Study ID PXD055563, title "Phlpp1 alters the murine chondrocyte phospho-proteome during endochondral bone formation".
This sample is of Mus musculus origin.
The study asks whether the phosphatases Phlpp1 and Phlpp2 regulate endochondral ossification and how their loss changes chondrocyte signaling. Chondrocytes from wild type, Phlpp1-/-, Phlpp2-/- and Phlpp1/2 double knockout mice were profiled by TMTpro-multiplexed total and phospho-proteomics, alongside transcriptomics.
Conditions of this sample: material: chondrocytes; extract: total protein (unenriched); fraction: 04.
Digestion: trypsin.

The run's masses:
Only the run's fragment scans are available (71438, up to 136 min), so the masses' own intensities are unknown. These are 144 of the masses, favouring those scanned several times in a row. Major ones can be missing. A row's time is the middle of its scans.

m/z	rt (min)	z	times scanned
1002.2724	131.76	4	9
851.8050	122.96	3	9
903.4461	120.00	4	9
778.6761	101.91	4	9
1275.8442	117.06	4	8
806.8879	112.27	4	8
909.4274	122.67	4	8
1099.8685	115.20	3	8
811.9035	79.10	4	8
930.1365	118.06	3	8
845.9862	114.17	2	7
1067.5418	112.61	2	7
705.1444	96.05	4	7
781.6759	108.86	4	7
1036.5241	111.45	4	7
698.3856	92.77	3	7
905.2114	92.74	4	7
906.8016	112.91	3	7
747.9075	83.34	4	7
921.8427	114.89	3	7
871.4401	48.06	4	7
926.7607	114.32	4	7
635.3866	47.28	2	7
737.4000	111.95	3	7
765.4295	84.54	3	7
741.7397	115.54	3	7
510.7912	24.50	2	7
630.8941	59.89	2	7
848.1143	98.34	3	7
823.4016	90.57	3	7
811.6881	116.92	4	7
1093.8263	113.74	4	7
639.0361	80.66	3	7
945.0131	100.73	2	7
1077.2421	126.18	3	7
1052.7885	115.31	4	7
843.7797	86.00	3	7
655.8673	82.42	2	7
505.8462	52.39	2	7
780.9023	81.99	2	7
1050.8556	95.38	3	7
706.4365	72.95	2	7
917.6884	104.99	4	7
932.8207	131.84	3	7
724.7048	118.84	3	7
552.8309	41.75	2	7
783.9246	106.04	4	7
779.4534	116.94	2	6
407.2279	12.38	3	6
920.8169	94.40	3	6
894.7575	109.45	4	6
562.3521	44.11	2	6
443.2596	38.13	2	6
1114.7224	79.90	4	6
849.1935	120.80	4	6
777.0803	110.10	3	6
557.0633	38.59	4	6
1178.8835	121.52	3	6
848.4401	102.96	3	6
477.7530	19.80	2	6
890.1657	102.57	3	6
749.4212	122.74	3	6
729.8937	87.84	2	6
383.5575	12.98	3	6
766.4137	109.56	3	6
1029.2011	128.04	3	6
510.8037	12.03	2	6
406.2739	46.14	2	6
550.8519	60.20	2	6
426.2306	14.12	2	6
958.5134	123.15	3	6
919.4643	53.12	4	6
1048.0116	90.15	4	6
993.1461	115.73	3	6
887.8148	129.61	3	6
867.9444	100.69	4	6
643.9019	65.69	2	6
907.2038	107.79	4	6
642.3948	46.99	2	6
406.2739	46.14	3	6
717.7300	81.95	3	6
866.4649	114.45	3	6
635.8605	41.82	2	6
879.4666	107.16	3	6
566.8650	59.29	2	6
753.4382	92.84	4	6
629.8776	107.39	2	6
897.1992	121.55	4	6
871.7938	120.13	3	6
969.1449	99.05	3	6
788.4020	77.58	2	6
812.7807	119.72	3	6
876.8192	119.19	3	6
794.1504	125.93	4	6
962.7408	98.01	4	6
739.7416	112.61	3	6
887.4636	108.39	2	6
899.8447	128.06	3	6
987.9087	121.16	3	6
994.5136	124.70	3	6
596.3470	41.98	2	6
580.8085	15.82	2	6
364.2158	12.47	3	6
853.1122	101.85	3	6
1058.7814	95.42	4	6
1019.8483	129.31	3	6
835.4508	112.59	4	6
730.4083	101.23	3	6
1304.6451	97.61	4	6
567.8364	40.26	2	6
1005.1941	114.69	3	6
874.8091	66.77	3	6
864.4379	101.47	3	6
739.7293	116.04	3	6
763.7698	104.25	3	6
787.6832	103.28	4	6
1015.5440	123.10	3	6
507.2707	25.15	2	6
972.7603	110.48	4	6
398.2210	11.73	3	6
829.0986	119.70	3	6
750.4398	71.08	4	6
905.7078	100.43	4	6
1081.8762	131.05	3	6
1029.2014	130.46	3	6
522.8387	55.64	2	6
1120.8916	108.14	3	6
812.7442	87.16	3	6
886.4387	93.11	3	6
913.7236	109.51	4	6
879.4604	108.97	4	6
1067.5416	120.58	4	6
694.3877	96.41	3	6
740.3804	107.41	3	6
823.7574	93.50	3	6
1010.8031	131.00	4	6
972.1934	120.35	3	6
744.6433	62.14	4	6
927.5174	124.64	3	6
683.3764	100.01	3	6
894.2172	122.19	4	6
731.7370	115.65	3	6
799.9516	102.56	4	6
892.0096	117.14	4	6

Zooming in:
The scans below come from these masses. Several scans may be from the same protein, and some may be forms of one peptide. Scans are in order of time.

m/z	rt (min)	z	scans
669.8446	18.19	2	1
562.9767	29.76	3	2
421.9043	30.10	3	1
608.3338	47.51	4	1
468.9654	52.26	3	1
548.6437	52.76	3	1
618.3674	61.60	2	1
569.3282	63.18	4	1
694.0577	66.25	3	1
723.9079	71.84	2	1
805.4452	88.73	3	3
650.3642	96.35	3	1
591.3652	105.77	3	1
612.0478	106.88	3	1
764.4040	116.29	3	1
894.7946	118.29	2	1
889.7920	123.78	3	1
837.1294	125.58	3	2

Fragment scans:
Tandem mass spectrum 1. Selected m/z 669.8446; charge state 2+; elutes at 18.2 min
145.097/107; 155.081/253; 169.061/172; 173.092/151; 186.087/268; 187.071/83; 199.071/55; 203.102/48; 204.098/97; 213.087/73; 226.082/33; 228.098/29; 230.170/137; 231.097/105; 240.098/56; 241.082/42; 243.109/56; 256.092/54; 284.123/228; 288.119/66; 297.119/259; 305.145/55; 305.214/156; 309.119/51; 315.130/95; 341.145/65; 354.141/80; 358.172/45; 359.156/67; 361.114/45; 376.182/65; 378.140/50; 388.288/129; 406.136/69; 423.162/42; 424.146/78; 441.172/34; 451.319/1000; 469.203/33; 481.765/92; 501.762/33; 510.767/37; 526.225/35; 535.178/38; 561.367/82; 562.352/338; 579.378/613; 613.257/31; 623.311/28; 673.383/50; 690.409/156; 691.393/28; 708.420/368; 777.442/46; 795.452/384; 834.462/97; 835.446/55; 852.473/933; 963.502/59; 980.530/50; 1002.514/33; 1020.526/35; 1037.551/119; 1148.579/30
Sequence: ATEGQGSEQK[TMTpro] (confidence 99%)
Protein: Antithrombin-III (SERPINC1, P41361, Bos taurus), a common contaminant
Peak assignments:
  145.097 a2
  155.081 b2-18
  169.061 int(EG-18)
  173.092 b2
  186.087 int(GQ)
  187.071 int(EG)
  203.102 int(TE-28)
  213.087 int(TE-18)
  231.097 int(TE)
  243.109 int(GQG)
  284.123 b3-18
  288.119 int(TEG)
  297.119 int(EGQ-18)
  305.214 intact tag
  315.130 int(EGQ)
  341.145 b4-18
  359.156 b4
  451.319 y1
  469.203 b5-18
  481.765 y6-18^2+
  510.767 y7-17^2+
  526.225 b6-18
  561.367 y2-18
  562.352 y2-17
  579.378 y2
  613.257 b7-18
  690.409 y3-18
  691.393 y3-17
  708.420 y3
  777.442 y4-18
  795.452 y4
  834.462 y5-18
  835.446 y5-17
  852.473 y5
  963.502 y6-17
  980.530 y6
  1020.526 y7-17
  1037.551 y7
  1148.579 y8-18

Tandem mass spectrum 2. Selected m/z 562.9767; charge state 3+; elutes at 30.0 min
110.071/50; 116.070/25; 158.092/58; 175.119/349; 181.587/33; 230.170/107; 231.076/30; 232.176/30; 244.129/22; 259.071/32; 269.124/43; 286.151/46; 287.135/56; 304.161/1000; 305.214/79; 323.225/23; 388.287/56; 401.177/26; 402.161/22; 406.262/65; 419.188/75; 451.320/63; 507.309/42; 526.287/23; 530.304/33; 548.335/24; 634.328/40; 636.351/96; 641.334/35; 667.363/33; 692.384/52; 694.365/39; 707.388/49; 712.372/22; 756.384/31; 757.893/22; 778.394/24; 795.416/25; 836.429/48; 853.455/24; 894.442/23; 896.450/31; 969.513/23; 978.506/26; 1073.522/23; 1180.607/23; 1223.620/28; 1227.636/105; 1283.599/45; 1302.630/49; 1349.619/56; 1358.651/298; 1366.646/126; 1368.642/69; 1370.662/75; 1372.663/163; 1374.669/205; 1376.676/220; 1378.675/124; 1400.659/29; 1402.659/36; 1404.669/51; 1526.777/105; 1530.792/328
Sequence: [TMTpro]-TTEAEK[TMTpro]N[Deamidated]ER (confidence 99%)
Protein: Moesin (Msn, P26041)
Peak assignments:
  158.092 y1-17
  175.119 y1
  286.151 y2-18
  287.135 y2-17
  304.161 y2
  305.214 intact tag
  401.177 y3-18
  402.161 y3-17
  406.262 b1
  419.188 y3
  507.309 b2
  526.287 y6^2+
  636.351 b3
  641.334 y8^2+
  692.384 b7^2+
  707.388 b4
  836.429 b5
  1180.607 y7

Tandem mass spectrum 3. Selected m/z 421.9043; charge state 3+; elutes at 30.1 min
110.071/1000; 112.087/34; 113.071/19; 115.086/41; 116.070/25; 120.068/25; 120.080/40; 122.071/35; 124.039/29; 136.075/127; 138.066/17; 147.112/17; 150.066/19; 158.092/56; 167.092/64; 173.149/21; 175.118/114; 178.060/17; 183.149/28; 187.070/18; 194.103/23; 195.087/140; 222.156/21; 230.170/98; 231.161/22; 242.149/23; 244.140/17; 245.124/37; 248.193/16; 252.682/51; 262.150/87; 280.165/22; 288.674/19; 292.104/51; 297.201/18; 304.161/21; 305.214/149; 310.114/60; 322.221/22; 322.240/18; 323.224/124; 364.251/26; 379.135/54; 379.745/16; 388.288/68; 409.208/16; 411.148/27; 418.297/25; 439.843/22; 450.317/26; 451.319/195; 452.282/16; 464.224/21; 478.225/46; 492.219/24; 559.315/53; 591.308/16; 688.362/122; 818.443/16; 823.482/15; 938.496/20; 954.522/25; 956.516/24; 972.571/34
Sequence: [TMTpro]-RDPISESR (confidence 95%)
Protein: Frizzled-6 (Fzd6, Q61089)
Peak assignments:
  112.087 imm(R-17)
  158.092 y1-17
  175.118 y1
  231.161 b1^2+
  244.140 y2-18
  245.124 y2-17
  262.150 y2
  288.674 b2^2+
  305.214 intact tag
  478.225 y4
  559.315 b2-17
  591.308 y5
  688.362 y6

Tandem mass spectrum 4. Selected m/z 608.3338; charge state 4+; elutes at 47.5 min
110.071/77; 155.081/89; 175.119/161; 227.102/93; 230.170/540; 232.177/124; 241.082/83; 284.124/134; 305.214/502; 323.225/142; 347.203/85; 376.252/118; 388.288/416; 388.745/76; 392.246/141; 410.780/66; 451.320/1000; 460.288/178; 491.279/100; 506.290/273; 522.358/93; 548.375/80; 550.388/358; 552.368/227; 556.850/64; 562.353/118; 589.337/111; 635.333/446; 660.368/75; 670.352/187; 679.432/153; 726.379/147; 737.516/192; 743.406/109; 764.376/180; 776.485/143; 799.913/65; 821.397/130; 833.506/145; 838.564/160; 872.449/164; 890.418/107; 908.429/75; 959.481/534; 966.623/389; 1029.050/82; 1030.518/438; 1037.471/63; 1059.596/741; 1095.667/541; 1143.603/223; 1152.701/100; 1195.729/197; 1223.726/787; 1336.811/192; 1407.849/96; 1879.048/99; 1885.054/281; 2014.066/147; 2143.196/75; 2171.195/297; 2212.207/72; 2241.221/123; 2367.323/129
Sequence: [TMTpro]-K[TMTpro]TQEQLASEM[Oxidation]AELTAR (confidence 99%)
Protein: Moesin (Msn, P26041)
Peak assignments:
  175.119 y1
  305.214 intact tag
  347.203 y3
  410.780 b2-18^2+
  460.288 y4
  589.337 y5
  660.368 y6
  737.516 b1
  743.406 y7-64
  838.564 b2
  872.449 y8-64
  959.481 y9-64
  966.623 b3
  1030.518 y10-64
  1095.667 b4
  1143.603 y11-64
  1195.729 a5
  1223.726 b5
  1336.811 b6
  1407.849 b7

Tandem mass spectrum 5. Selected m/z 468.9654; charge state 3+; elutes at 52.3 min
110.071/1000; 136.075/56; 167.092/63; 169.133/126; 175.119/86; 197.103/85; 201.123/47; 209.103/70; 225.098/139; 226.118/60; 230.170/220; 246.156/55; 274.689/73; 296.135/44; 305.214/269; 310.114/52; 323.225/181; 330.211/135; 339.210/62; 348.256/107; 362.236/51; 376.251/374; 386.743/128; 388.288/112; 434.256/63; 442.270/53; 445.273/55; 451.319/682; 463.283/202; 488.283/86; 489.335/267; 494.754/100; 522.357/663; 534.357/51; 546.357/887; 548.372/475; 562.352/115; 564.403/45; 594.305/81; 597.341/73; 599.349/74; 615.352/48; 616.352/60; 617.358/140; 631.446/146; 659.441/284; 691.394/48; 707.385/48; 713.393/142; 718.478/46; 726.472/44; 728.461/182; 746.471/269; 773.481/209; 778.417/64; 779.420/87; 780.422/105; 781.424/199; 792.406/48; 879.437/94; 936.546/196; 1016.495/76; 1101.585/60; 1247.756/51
Sequence: [TMTpro]-ALGISHAK[TMTpro] (confidence 99%)
Protein: ATP-dependent RNA helicase DHX30 (Dhx30, Q99PU8)
Peak assignments:
  110.071 imm(H)
  197.103 int(SH-28)
  201.123 int(IS)
  209.103 int(HA)
  225.098 int(SH)
  296.135 int(SHA)
  305.214 intact tag
  330.211 y3^2+
  348.256 a1
  376.251 b1
  442.270 b6^2+
  451.319 y1
  489.335 b2
  522.357 y2
  546.357 b3
  631.446 a4
  659.441 b4
  718.478 a5
  728.461 b5-18
  746.471 b5

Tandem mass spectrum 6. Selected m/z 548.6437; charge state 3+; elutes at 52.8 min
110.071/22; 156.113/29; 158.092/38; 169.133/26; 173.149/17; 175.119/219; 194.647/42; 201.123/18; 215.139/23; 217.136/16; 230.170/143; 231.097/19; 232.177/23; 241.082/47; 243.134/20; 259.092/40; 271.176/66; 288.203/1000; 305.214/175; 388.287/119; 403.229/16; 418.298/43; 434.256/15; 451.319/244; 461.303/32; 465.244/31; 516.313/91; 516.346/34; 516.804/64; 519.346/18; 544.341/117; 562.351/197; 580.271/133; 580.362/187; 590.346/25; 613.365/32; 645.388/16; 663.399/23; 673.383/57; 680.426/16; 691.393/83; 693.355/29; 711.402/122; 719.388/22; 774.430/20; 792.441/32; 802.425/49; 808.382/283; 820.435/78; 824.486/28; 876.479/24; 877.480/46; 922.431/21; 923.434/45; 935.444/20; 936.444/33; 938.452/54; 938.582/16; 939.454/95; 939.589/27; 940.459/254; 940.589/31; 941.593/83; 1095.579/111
Sequence: EK[TMTpro]EELMEK[TMTpro] (confidence 99%)
Protein: Moesin (Msn, P26041)
Peak assignments:
  305.214 intact tag
  451.319 y1
  544.341 b2-18
  562.351 b2
  580.362 y2
  663.399 a3
  673.383 b3-18
  691.393 b3
  711.402 y3
  792.441 a4
  802.425 b4-18
  820.435 b4
  824.486 y4

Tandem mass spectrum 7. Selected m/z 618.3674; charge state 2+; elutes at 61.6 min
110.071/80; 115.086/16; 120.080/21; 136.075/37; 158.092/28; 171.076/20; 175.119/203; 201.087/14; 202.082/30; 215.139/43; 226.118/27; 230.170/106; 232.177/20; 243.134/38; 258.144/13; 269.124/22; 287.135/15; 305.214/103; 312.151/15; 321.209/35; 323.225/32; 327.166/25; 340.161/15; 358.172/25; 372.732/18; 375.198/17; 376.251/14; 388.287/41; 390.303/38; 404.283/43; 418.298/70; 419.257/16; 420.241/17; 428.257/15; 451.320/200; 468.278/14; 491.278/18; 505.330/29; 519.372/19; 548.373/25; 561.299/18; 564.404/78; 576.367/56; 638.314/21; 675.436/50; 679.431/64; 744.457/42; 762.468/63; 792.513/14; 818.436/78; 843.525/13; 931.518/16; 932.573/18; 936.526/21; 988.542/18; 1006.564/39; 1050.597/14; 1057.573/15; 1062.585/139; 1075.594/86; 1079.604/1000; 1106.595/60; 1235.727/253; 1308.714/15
Sequence: [TMTpro]-ISAVSVAQ[Deamidated]R (confidence 99%)
Protein: ATP-dependent RNA helicase DHX30 (Dhx30, Q99PU8)
Peak assignments:
  158.092 y1-17
  175.119 y1
  258.144 int(SAV)
  287.135 y2-17
  305.214 intact tag
  358.172 y3-17
  375.198 y3
  390.303 a1
  418.298 b1
  505.330 b2
  548.373 a3
  561.299 y5
  576.367 b3
  675.436 b4
  744.457 b5-18
  762.468 b5
  818.436 y8
  843.525 b6-18
  932.573 b7
  1235.727 precursor

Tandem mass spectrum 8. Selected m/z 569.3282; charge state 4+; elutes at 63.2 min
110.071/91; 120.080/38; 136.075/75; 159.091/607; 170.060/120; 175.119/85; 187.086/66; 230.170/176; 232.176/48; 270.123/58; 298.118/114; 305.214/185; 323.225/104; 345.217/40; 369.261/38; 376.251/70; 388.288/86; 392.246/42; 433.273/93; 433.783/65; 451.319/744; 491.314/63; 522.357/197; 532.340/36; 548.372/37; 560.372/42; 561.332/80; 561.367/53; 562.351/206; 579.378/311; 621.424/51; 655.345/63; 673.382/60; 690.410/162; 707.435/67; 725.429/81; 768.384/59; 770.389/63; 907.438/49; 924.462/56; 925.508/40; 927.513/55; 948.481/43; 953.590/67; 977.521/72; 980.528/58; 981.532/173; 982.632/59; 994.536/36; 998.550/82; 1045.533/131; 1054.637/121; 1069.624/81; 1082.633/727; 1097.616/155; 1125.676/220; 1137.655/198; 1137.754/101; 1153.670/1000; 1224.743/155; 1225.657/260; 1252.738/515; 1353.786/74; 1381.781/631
Sequence: [TMTpro]-K[TMTpro]ESEAVEWQQK[TMTpro] (confidence 99%)
Protein: Moesin (Msn, P26041)
Peak assignments:
  159.091 imm(W)
  305.214 intact tag
  369.261 b1^2+
  433.783 b2^2+
  451.319 y1
  561.367 y2-18
  562.351 y2-17
  579.378 y2
  690.410 y3-17
  707.435 y3
  953.590 b3
  1054.637 a4
  1082.633 b4
  1125.676 a5
  1137.655 precursor^2+
  1153.670 b5
  1224.743 a6
  1252.738 b6
  1353.786 a7
  1381.781 b7

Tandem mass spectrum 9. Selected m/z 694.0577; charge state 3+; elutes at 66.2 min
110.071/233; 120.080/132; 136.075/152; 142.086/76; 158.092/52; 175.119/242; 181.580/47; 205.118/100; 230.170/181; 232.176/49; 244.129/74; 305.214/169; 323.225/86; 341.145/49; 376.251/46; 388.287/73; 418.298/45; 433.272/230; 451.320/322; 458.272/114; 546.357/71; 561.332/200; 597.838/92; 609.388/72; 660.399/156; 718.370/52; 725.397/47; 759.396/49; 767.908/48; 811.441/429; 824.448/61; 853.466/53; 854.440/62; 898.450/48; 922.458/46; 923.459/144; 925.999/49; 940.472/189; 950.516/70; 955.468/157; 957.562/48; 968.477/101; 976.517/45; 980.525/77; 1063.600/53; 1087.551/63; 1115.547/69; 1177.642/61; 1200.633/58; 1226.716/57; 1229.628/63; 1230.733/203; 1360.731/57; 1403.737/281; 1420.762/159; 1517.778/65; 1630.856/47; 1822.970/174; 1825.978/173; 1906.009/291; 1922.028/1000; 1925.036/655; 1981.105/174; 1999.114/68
Sequence: [TMTpro]-QLNPENIRPGGPAGLSR (confidence 90%)
Protein: ATP-dependent RNA helicase DHX30 (Dhx30, Q99PU8)
Peak assignments:
  158.092 y1-17
  175.119 y1
  305.214 intact tag
  341.145 int(NPE)
  433.272 b1
  546.357 b2
  597.838 y12^2+
  660.399 b3
  759.396 y15-17^2+
  767.908 y15^2+
  811.441 y9
  824.448 y16^2+
  853.466 b14^2+
  950.516 y10-17
  1063.600 y11-17
  1177.642 y12-17
  1403.737 y14-17
  1420.762 y14
  1517.778 y15-17
  1630.856 y16-17

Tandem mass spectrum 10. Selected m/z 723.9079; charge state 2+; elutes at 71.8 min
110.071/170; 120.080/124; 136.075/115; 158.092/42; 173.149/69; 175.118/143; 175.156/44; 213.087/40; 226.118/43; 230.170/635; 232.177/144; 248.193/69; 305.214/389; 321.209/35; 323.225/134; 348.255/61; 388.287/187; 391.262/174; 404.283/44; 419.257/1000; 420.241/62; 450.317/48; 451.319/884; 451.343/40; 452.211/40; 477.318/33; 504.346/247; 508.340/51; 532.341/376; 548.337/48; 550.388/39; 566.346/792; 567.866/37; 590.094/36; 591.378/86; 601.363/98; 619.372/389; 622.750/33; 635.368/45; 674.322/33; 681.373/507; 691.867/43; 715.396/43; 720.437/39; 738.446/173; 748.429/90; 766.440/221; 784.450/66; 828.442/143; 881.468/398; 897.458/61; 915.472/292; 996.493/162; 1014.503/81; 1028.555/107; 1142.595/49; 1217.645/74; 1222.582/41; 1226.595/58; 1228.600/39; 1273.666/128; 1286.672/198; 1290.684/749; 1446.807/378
Sequence: [TMTpro]-NISFN[Deamidated]DK[TMTpro] (confidence 99%)
Protein: Moesin (Msn, P26041) (or a close relative)
Peak assignments:
  120.080 imm(F)
  305.214 intact tag
  391.262 a1
  419.257 b1
  451.319 y1
  504.346 a2
  532.341 b2
  548.337 y2-18
  566.346 y2
  591.378 a3
  601.363 b3-18
  619.372 b3
  681.373 y3
  715.396 precursor-17^2+
  738.446 a4
  748.429 b4-18
  766.440 b4
  828.442 y4
  881.468 b5
  897.458 y5-18
  915.472 y5
  996.493 b6
  1028.555 y6
  1446.807 precursor

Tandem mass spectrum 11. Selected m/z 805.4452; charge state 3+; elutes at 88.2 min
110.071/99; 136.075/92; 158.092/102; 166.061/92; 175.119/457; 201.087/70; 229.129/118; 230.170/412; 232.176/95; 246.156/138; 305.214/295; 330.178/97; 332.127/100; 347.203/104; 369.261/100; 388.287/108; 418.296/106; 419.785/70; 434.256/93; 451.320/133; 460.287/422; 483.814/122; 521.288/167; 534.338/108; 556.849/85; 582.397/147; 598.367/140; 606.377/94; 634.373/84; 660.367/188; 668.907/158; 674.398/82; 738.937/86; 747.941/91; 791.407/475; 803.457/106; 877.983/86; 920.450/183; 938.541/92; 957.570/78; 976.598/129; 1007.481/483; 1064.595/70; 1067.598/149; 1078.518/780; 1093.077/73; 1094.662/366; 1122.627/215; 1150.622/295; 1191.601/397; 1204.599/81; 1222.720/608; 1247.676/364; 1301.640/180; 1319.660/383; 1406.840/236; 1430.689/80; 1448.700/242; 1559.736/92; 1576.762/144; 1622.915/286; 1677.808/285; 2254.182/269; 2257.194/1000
Compared with scan 4, the neutral mass is about 15.99 Da lighter. Shared peaks include that scan's y1, y3, y4 and y6.
Sequence: [TMTpro]-K[TMTpro]TQEQLASEMAELTAR (confidence 99%)
Protein: Moesin (Msn, P26041)
Peak assignments:
  158.092 y1-17
  175.119 y1
  201.087 int(AE)
  229.129 y2-17
  246.156 y2
  305.214 intact tag
  330.178 y3-17
  332.127 int(EMA)
  347.203 y3
  369.261 b1^2+
  419.785 b2^2+
  460.287 y4
  483.814 b3^2+
  660.367 y6
  668.907 b6^2+
  738.937 b8-18^2+
  747.941 b8^2+
  791.407 y7
  803.457 b9-18^2+
  877.983 b10^2+
  920.450 y8
  1007.481 y9
  1078.518 y10
  1191.601 y11
  1301.640 y12-18
  1319.660 y12
  1430.689 y13-18
  1448.700 y13
  1559.736 y14-17
  1576.762 y14
  1677.808 y15

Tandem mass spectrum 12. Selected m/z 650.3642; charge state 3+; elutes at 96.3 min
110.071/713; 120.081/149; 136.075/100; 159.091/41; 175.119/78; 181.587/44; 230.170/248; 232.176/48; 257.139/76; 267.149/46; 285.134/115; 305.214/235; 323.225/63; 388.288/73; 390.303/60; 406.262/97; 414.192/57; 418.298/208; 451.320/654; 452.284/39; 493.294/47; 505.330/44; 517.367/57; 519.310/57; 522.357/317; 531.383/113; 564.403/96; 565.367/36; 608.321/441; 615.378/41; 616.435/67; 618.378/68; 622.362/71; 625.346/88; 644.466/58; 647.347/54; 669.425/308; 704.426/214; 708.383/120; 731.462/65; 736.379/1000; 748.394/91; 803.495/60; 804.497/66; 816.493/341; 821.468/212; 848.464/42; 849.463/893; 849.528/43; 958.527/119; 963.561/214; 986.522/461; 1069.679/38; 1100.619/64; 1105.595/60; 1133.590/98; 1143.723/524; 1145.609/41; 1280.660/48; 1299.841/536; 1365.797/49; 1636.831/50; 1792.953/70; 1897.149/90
Sequence: [TMTpro]-TSDQIHFFFAK[TMTpro] (confidence 99%)
Protein: Antithrombin-III (SERPINC1, P41361, Bos taurus), a common contaminant
Peak assignments:
  110.071 imm(H)
  120.081 imm(F)
  257.139 int(HF-28)
  285.134 int(HF)
  305.214 intact tag
  406.262 b1
  451.320 y1
  493.294 b2
  505.330 y2-17
  522.357 y2
  608.321 b3
  669.425 y3
  708.383 a4
  736.379 b4
  816.493 y4
  821.468 a5
  849.463 b5
  958.527 a6
  963.561 y5
  986.522 b6
  1100.619 y6
  1105.595 a7
  1133.590 b7
  1280.660 b8

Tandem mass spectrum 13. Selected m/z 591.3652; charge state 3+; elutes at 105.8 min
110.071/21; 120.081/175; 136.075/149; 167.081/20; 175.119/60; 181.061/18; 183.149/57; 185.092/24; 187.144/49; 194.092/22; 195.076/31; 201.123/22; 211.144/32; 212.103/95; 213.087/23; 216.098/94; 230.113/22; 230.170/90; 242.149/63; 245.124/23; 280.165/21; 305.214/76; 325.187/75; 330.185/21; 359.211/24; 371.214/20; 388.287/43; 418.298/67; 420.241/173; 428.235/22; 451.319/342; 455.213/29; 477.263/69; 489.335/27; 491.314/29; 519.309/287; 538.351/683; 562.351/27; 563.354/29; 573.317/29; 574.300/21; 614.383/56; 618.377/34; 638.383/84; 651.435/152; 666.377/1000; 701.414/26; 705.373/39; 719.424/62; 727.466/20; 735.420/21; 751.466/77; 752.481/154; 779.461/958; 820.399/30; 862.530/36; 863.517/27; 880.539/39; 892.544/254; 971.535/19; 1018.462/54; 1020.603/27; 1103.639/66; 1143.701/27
Sequence: [TMTpro]-DVFIIQTISK[TMTpro] (confidence 99%)
Protein: Phosphoribosyl pyrophosphate synthase-associated protein 2 (Prpsap2, Q8R574)
Peak assignments:
  120.081 imm(F)
  201.123 int(IS)
  212.103 int(QT-18)
  230.113 int(QT)
  242.149 int(IQ)
  305.214 intact tag
  420.241 b1
  451.319 y1
  491.314 a2
  519.309 b2
  538.351 y2
  638.383 a3
  651.435 y3
  666.377 b3
  751.466 a4
  752.481 y4
  779.461 b4
  862.530 y5-18
  863.517 y5-17
  880.539 y5
  892.544 b5
  1020.603 b6
  1103.639 b7-18

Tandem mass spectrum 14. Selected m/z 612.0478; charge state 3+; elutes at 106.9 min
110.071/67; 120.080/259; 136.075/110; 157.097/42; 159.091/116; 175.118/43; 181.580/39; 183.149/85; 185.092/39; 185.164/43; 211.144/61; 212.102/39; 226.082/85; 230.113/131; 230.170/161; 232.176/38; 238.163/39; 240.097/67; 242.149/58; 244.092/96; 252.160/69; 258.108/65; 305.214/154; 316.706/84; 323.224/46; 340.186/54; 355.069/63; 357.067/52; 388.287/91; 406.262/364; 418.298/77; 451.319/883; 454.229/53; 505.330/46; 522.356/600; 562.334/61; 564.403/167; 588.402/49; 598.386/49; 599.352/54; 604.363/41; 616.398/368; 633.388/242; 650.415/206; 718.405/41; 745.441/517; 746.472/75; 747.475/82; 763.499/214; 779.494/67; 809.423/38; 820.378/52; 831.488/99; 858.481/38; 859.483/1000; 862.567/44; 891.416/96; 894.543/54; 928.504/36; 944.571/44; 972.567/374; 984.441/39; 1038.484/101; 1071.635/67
Sequence: [TMTpro]-TPLENLVLQAK[TMTpro] (confidence 99%)
Protein: ATP-dependent RNA helicase DHX30 (Dhx30, Q99PU8)
Peak assignments:
  183.149 int(PL-28)
  211.144 int(PL)
  226.082 int(EN-18)
  242.149 int(LQ)
  244.092 int(EN)
  305.214 intact tag
  340.186 int(PLE)
  406.262 b1
  451.319 y1
  454.229 int(PLEN)
  505.330 y2-17
  522.356 y2
  588.402 a3
  598.386 b3-18
  616.398 b3
  633.388 y3-17
  650.415 y3
  745.441 b4
  746.472 y4-17
  763.499 y4
  831.488 a5
  859.483 b5
  862.567 y5
  944.571 a6
  972.567 b6
  1071.635 b7

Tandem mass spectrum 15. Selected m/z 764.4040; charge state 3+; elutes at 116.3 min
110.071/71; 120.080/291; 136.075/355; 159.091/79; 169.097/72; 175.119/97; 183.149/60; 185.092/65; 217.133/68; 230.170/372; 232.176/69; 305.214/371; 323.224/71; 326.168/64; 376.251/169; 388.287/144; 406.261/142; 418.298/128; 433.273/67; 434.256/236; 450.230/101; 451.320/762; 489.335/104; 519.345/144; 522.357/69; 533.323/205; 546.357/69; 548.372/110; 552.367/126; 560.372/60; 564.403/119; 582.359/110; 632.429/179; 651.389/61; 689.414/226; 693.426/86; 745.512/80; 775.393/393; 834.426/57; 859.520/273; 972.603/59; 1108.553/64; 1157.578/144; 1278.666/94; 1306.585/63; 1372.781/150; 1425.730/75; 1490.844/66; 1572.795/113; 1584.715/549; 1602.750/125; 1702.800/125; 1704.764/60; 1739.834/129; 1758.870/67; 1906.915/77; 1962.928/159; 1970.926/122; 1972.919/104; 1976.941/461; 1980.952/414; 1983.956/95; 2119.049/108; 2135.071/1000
Sequence: [TMTpro]-EVWFFGLQYQDTK[TMTpro] with a sodium ion in place of a proton (+21.982 Da) (unlocalised) (confidence 90%)
Protein: Moesin (Msn, P26041)
Peak assignments:
  120.080 imm(F)
  136.075 imm(Y)
  159.091 imm(W)
  305.214 intact tag
  406.261 a1
  434.256 b1
  451.320 y1
  533.323 b2
  552.367 y2
  1108.553 y6
  1278.666 y8
  1425.730 y9
  1572.795 y10
  1739.834 b11
  1758.870 y11

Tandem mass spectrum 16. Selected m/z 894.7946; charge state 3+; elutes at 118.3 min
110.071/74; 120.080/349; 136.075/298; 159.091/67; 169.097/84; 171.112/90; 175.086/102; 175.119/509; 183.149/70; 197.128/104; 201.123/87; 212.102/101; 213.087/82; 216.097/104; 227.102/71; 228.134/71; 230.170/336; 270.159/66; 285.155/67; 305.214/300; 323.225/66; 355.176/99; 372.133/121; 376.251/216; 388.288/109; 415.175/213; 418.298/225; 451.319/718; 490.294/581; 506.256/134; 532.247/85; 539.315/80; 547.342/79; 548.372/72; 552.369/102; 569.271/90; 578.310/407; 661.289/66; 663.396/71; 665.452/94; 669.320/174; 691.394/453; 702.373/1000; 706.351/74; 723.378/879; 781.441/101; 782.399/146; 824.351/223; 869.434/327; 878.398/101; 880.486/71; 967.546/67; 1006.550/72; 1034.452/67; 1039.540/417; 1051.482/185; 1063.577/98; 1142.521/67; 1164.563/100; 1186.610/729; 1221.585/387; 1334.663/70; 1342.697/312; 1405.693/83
Sequence: [TMTpro]-GSELW[Oxidation]LGVDALGLNIYEQNDR (confidence 75%)
Protein: Moesin (Msn, P26041), if the peptide is right
Peak assignments:
  136.075 imm(Y)
  159.091 imm(W)
  175.119 y1
  285.155 int(GLN)
  305.214 intact tag
  532.247 y4
  578.310 b3
  661.289 y5
  663.396 a4
  691.394 b4
  824.351 y6
  1006.550 b6
  1034.452 y8-17
  1051.482 y8
  1063.577 b7
  1164.563 y9
  1221.585 y10
  1334.663 y11
  1405.693 y12

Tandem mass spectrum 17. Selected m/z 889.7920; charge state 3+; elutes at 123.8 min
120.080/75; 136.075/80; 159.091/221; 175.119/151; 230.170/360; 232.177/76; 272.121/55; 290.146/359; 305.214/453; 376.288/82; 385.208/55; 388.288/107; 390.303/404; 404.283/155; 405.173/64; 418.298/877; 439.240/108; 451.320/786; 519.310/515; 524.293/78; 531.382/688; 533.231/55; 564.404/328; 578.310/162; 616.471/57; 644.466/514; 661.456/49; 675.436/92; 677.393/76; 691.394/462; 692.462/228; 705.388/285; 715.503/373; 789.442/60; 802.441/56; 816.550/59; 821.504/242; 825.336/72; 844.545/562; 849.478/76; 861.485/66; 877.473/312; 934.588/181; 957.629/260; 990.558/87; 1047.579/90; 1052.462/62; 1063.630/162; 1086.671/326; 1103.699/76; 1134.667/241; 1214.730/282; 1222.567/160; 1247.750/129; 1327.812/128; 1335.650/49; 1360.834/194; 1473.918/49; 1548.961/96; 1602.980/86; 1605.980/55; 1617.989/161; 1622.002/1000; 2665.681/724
Sequence: [TMTpro]-GSELWLGVDALGLNIYEQN[Deamidated]DR (confidence 99%)
Protein: Moesin (Msn, P26041)
Peak assignments:
  136.075 imm(Y)
  159.091 imm(W)
  175.119 y1
  290.146 y2
  305.214 intact tag
  405.173 y3
  533.231 y4
  578.310 b3
  691.394 b4
  825.336 y6
  849.478 a5
  877.473 b5
  990.558 b6
  1047.579 b7
  1052.462 y8
  1222.567 y10
  1335.650 y11

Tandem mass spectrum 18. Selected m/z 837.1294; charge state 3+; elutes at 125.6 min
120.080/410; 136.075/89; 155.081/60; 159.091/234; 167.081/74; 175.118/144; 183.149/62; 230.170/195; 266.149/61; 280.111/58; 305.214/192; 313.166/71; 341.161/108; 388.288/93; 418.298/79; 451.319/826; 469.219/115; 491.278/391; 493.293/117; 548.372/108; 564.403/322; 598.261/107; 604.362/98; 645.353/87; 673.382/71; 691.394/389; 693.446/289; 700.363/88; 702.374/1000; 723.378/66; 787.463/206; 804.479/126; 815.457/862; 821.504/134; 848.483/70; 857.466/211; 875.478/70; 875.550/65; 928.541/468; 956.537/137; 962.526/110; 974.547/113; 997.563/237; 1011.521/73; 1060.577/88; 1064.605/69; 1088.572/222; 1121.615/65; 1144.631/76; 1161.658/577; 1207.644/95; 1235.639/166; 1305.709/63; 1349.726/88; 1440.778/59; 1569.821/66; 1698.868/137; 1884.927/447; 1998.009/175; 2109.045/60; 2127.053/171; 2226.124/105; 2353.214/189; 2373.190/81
Sequence: [TMTpro]-GEPGGILC[Carbamidomethyl]FLPGWQEIK[TMTpro] (confidence 99%)
Protein: ATP-dependent RNA helicase DHX30 (Dhx30, Q99PU8)
Peak assignments:
  120.080 imm(F)
  155.081 int(PG)
  159.091 imm(W)
  305.214 intact tag
  341.161 int(PGW)
  451.319 y1
  469.219 int(PGWQ)
  491.278 b2
  564.403 y2
  598.261 int(PGWQE)
  645.353 b4
  693.446 y3
  702.374 b5
  787.463 a6
  804.479 y4-17
  815.457 b6
  821.504 y4
  928.541 b7
  1060.577 a8
  1064.605 y6
  1088.572 b8
  1144.631 y7-17
  1161.658 y7
  1207.644 a9
  1235.639 b9

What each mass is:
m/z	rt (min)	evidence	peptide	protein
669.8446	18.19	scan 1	ATEGQGSEQK[TMTpro]	SERPINC1 of Bos taurus, a contaminant
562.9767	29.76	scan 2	[TMTpro]-TTEAEK[TMTpro]N[Deamidated]ER	Msn
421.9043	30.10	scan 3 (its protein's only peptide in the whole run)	[TMTpro]-RDPISESR	Fzd6 (rests on one peptide)
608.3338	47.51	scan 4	[TMTpro]-K[TMTpro]TQEQLASEM[Oxidation]AELTAR	Msn
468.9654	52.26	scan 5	[TMTpro]-ALGISHAK[TMTpro]	Dhx30
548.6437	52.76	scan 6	EK[TMTpro]EELMEK[TMTpro]	Msn
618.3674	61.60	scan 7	[TMTpro]-ISAVSVAQ[Deamidated]R	Dhx30
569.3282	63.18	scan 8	[TMTpro]-K[TMTpro]ESEAVEWQQK[TMTpro]	Msn
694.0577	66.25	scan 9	[TMTpro]-QLNPENIRPGGPAGLSR	Dhx30
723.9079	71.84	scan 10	[TMTpro]-NISFN[Deamidated]DK[TMTpro]	Msn (or a close relative)
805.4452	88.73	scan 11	[TMTpro]-K[TMTpro]TQEQLASEMAELTAR	Msn
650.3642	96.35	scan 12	[TMTpro]-TSDQIHFFFAK[TMTpro]	SERPINC1 of Bos taurus, a contaminant
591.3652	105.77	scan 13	[TMTpro]-DVFIIQTISK[TMTpro]	Prpsap2
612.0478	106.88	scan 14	[TMTpro]-TPLENLVLQAK[TMTpro]	Dhx30
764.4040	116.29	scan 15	[TMTpro]-EVWFFGLQYQDTK[TMTpro] with a sodium ion in place of a proton (+21.982 Da); the site is not settled	Msn
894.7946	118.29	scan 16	[TMTpro]-GSELW[Oxidation]LGVDALGLNIYEQNDR (uncertain)	Msn, if the peptide is right
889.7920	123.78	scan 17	[TMTpro]-GSELWLGVDALGLNIYEQN[Deamidated]DR	Msn
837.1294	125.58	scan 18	[TMTpro]-GEPGGILC[Carbamidomethyl]FLPGWQEIK[TMTpro]	Dhx30

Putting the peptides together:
- Scans 1 and 12: 2 peptides of Antithrombin-III (SERPINC1, P41361, Bos taurus), a common contaminant. These scans cover residues 63-72 and 148-158 of its 465 residues.
- Scans 2, 4, 6, 8, 10, 11, 15 and 17: 7 peptides of Moesin (Msn, P26041). These scans cover residues 41-53, 213-233, 247-253, 343-350, 412-427, 438-448 and 509-517 of its 577 residues. 1 of the peptides could also come from a close relative. Scan 16 may belong here too.
- Scans 5, 7, 9, 14 and 18: 5 peptides of ATP-dependent RNA helicase DHX30 (Dhx30, Q99PU8). These scans cover residues 87-94, 190-206, 517-525, 689-705 and 837-847 of its 1217 residues.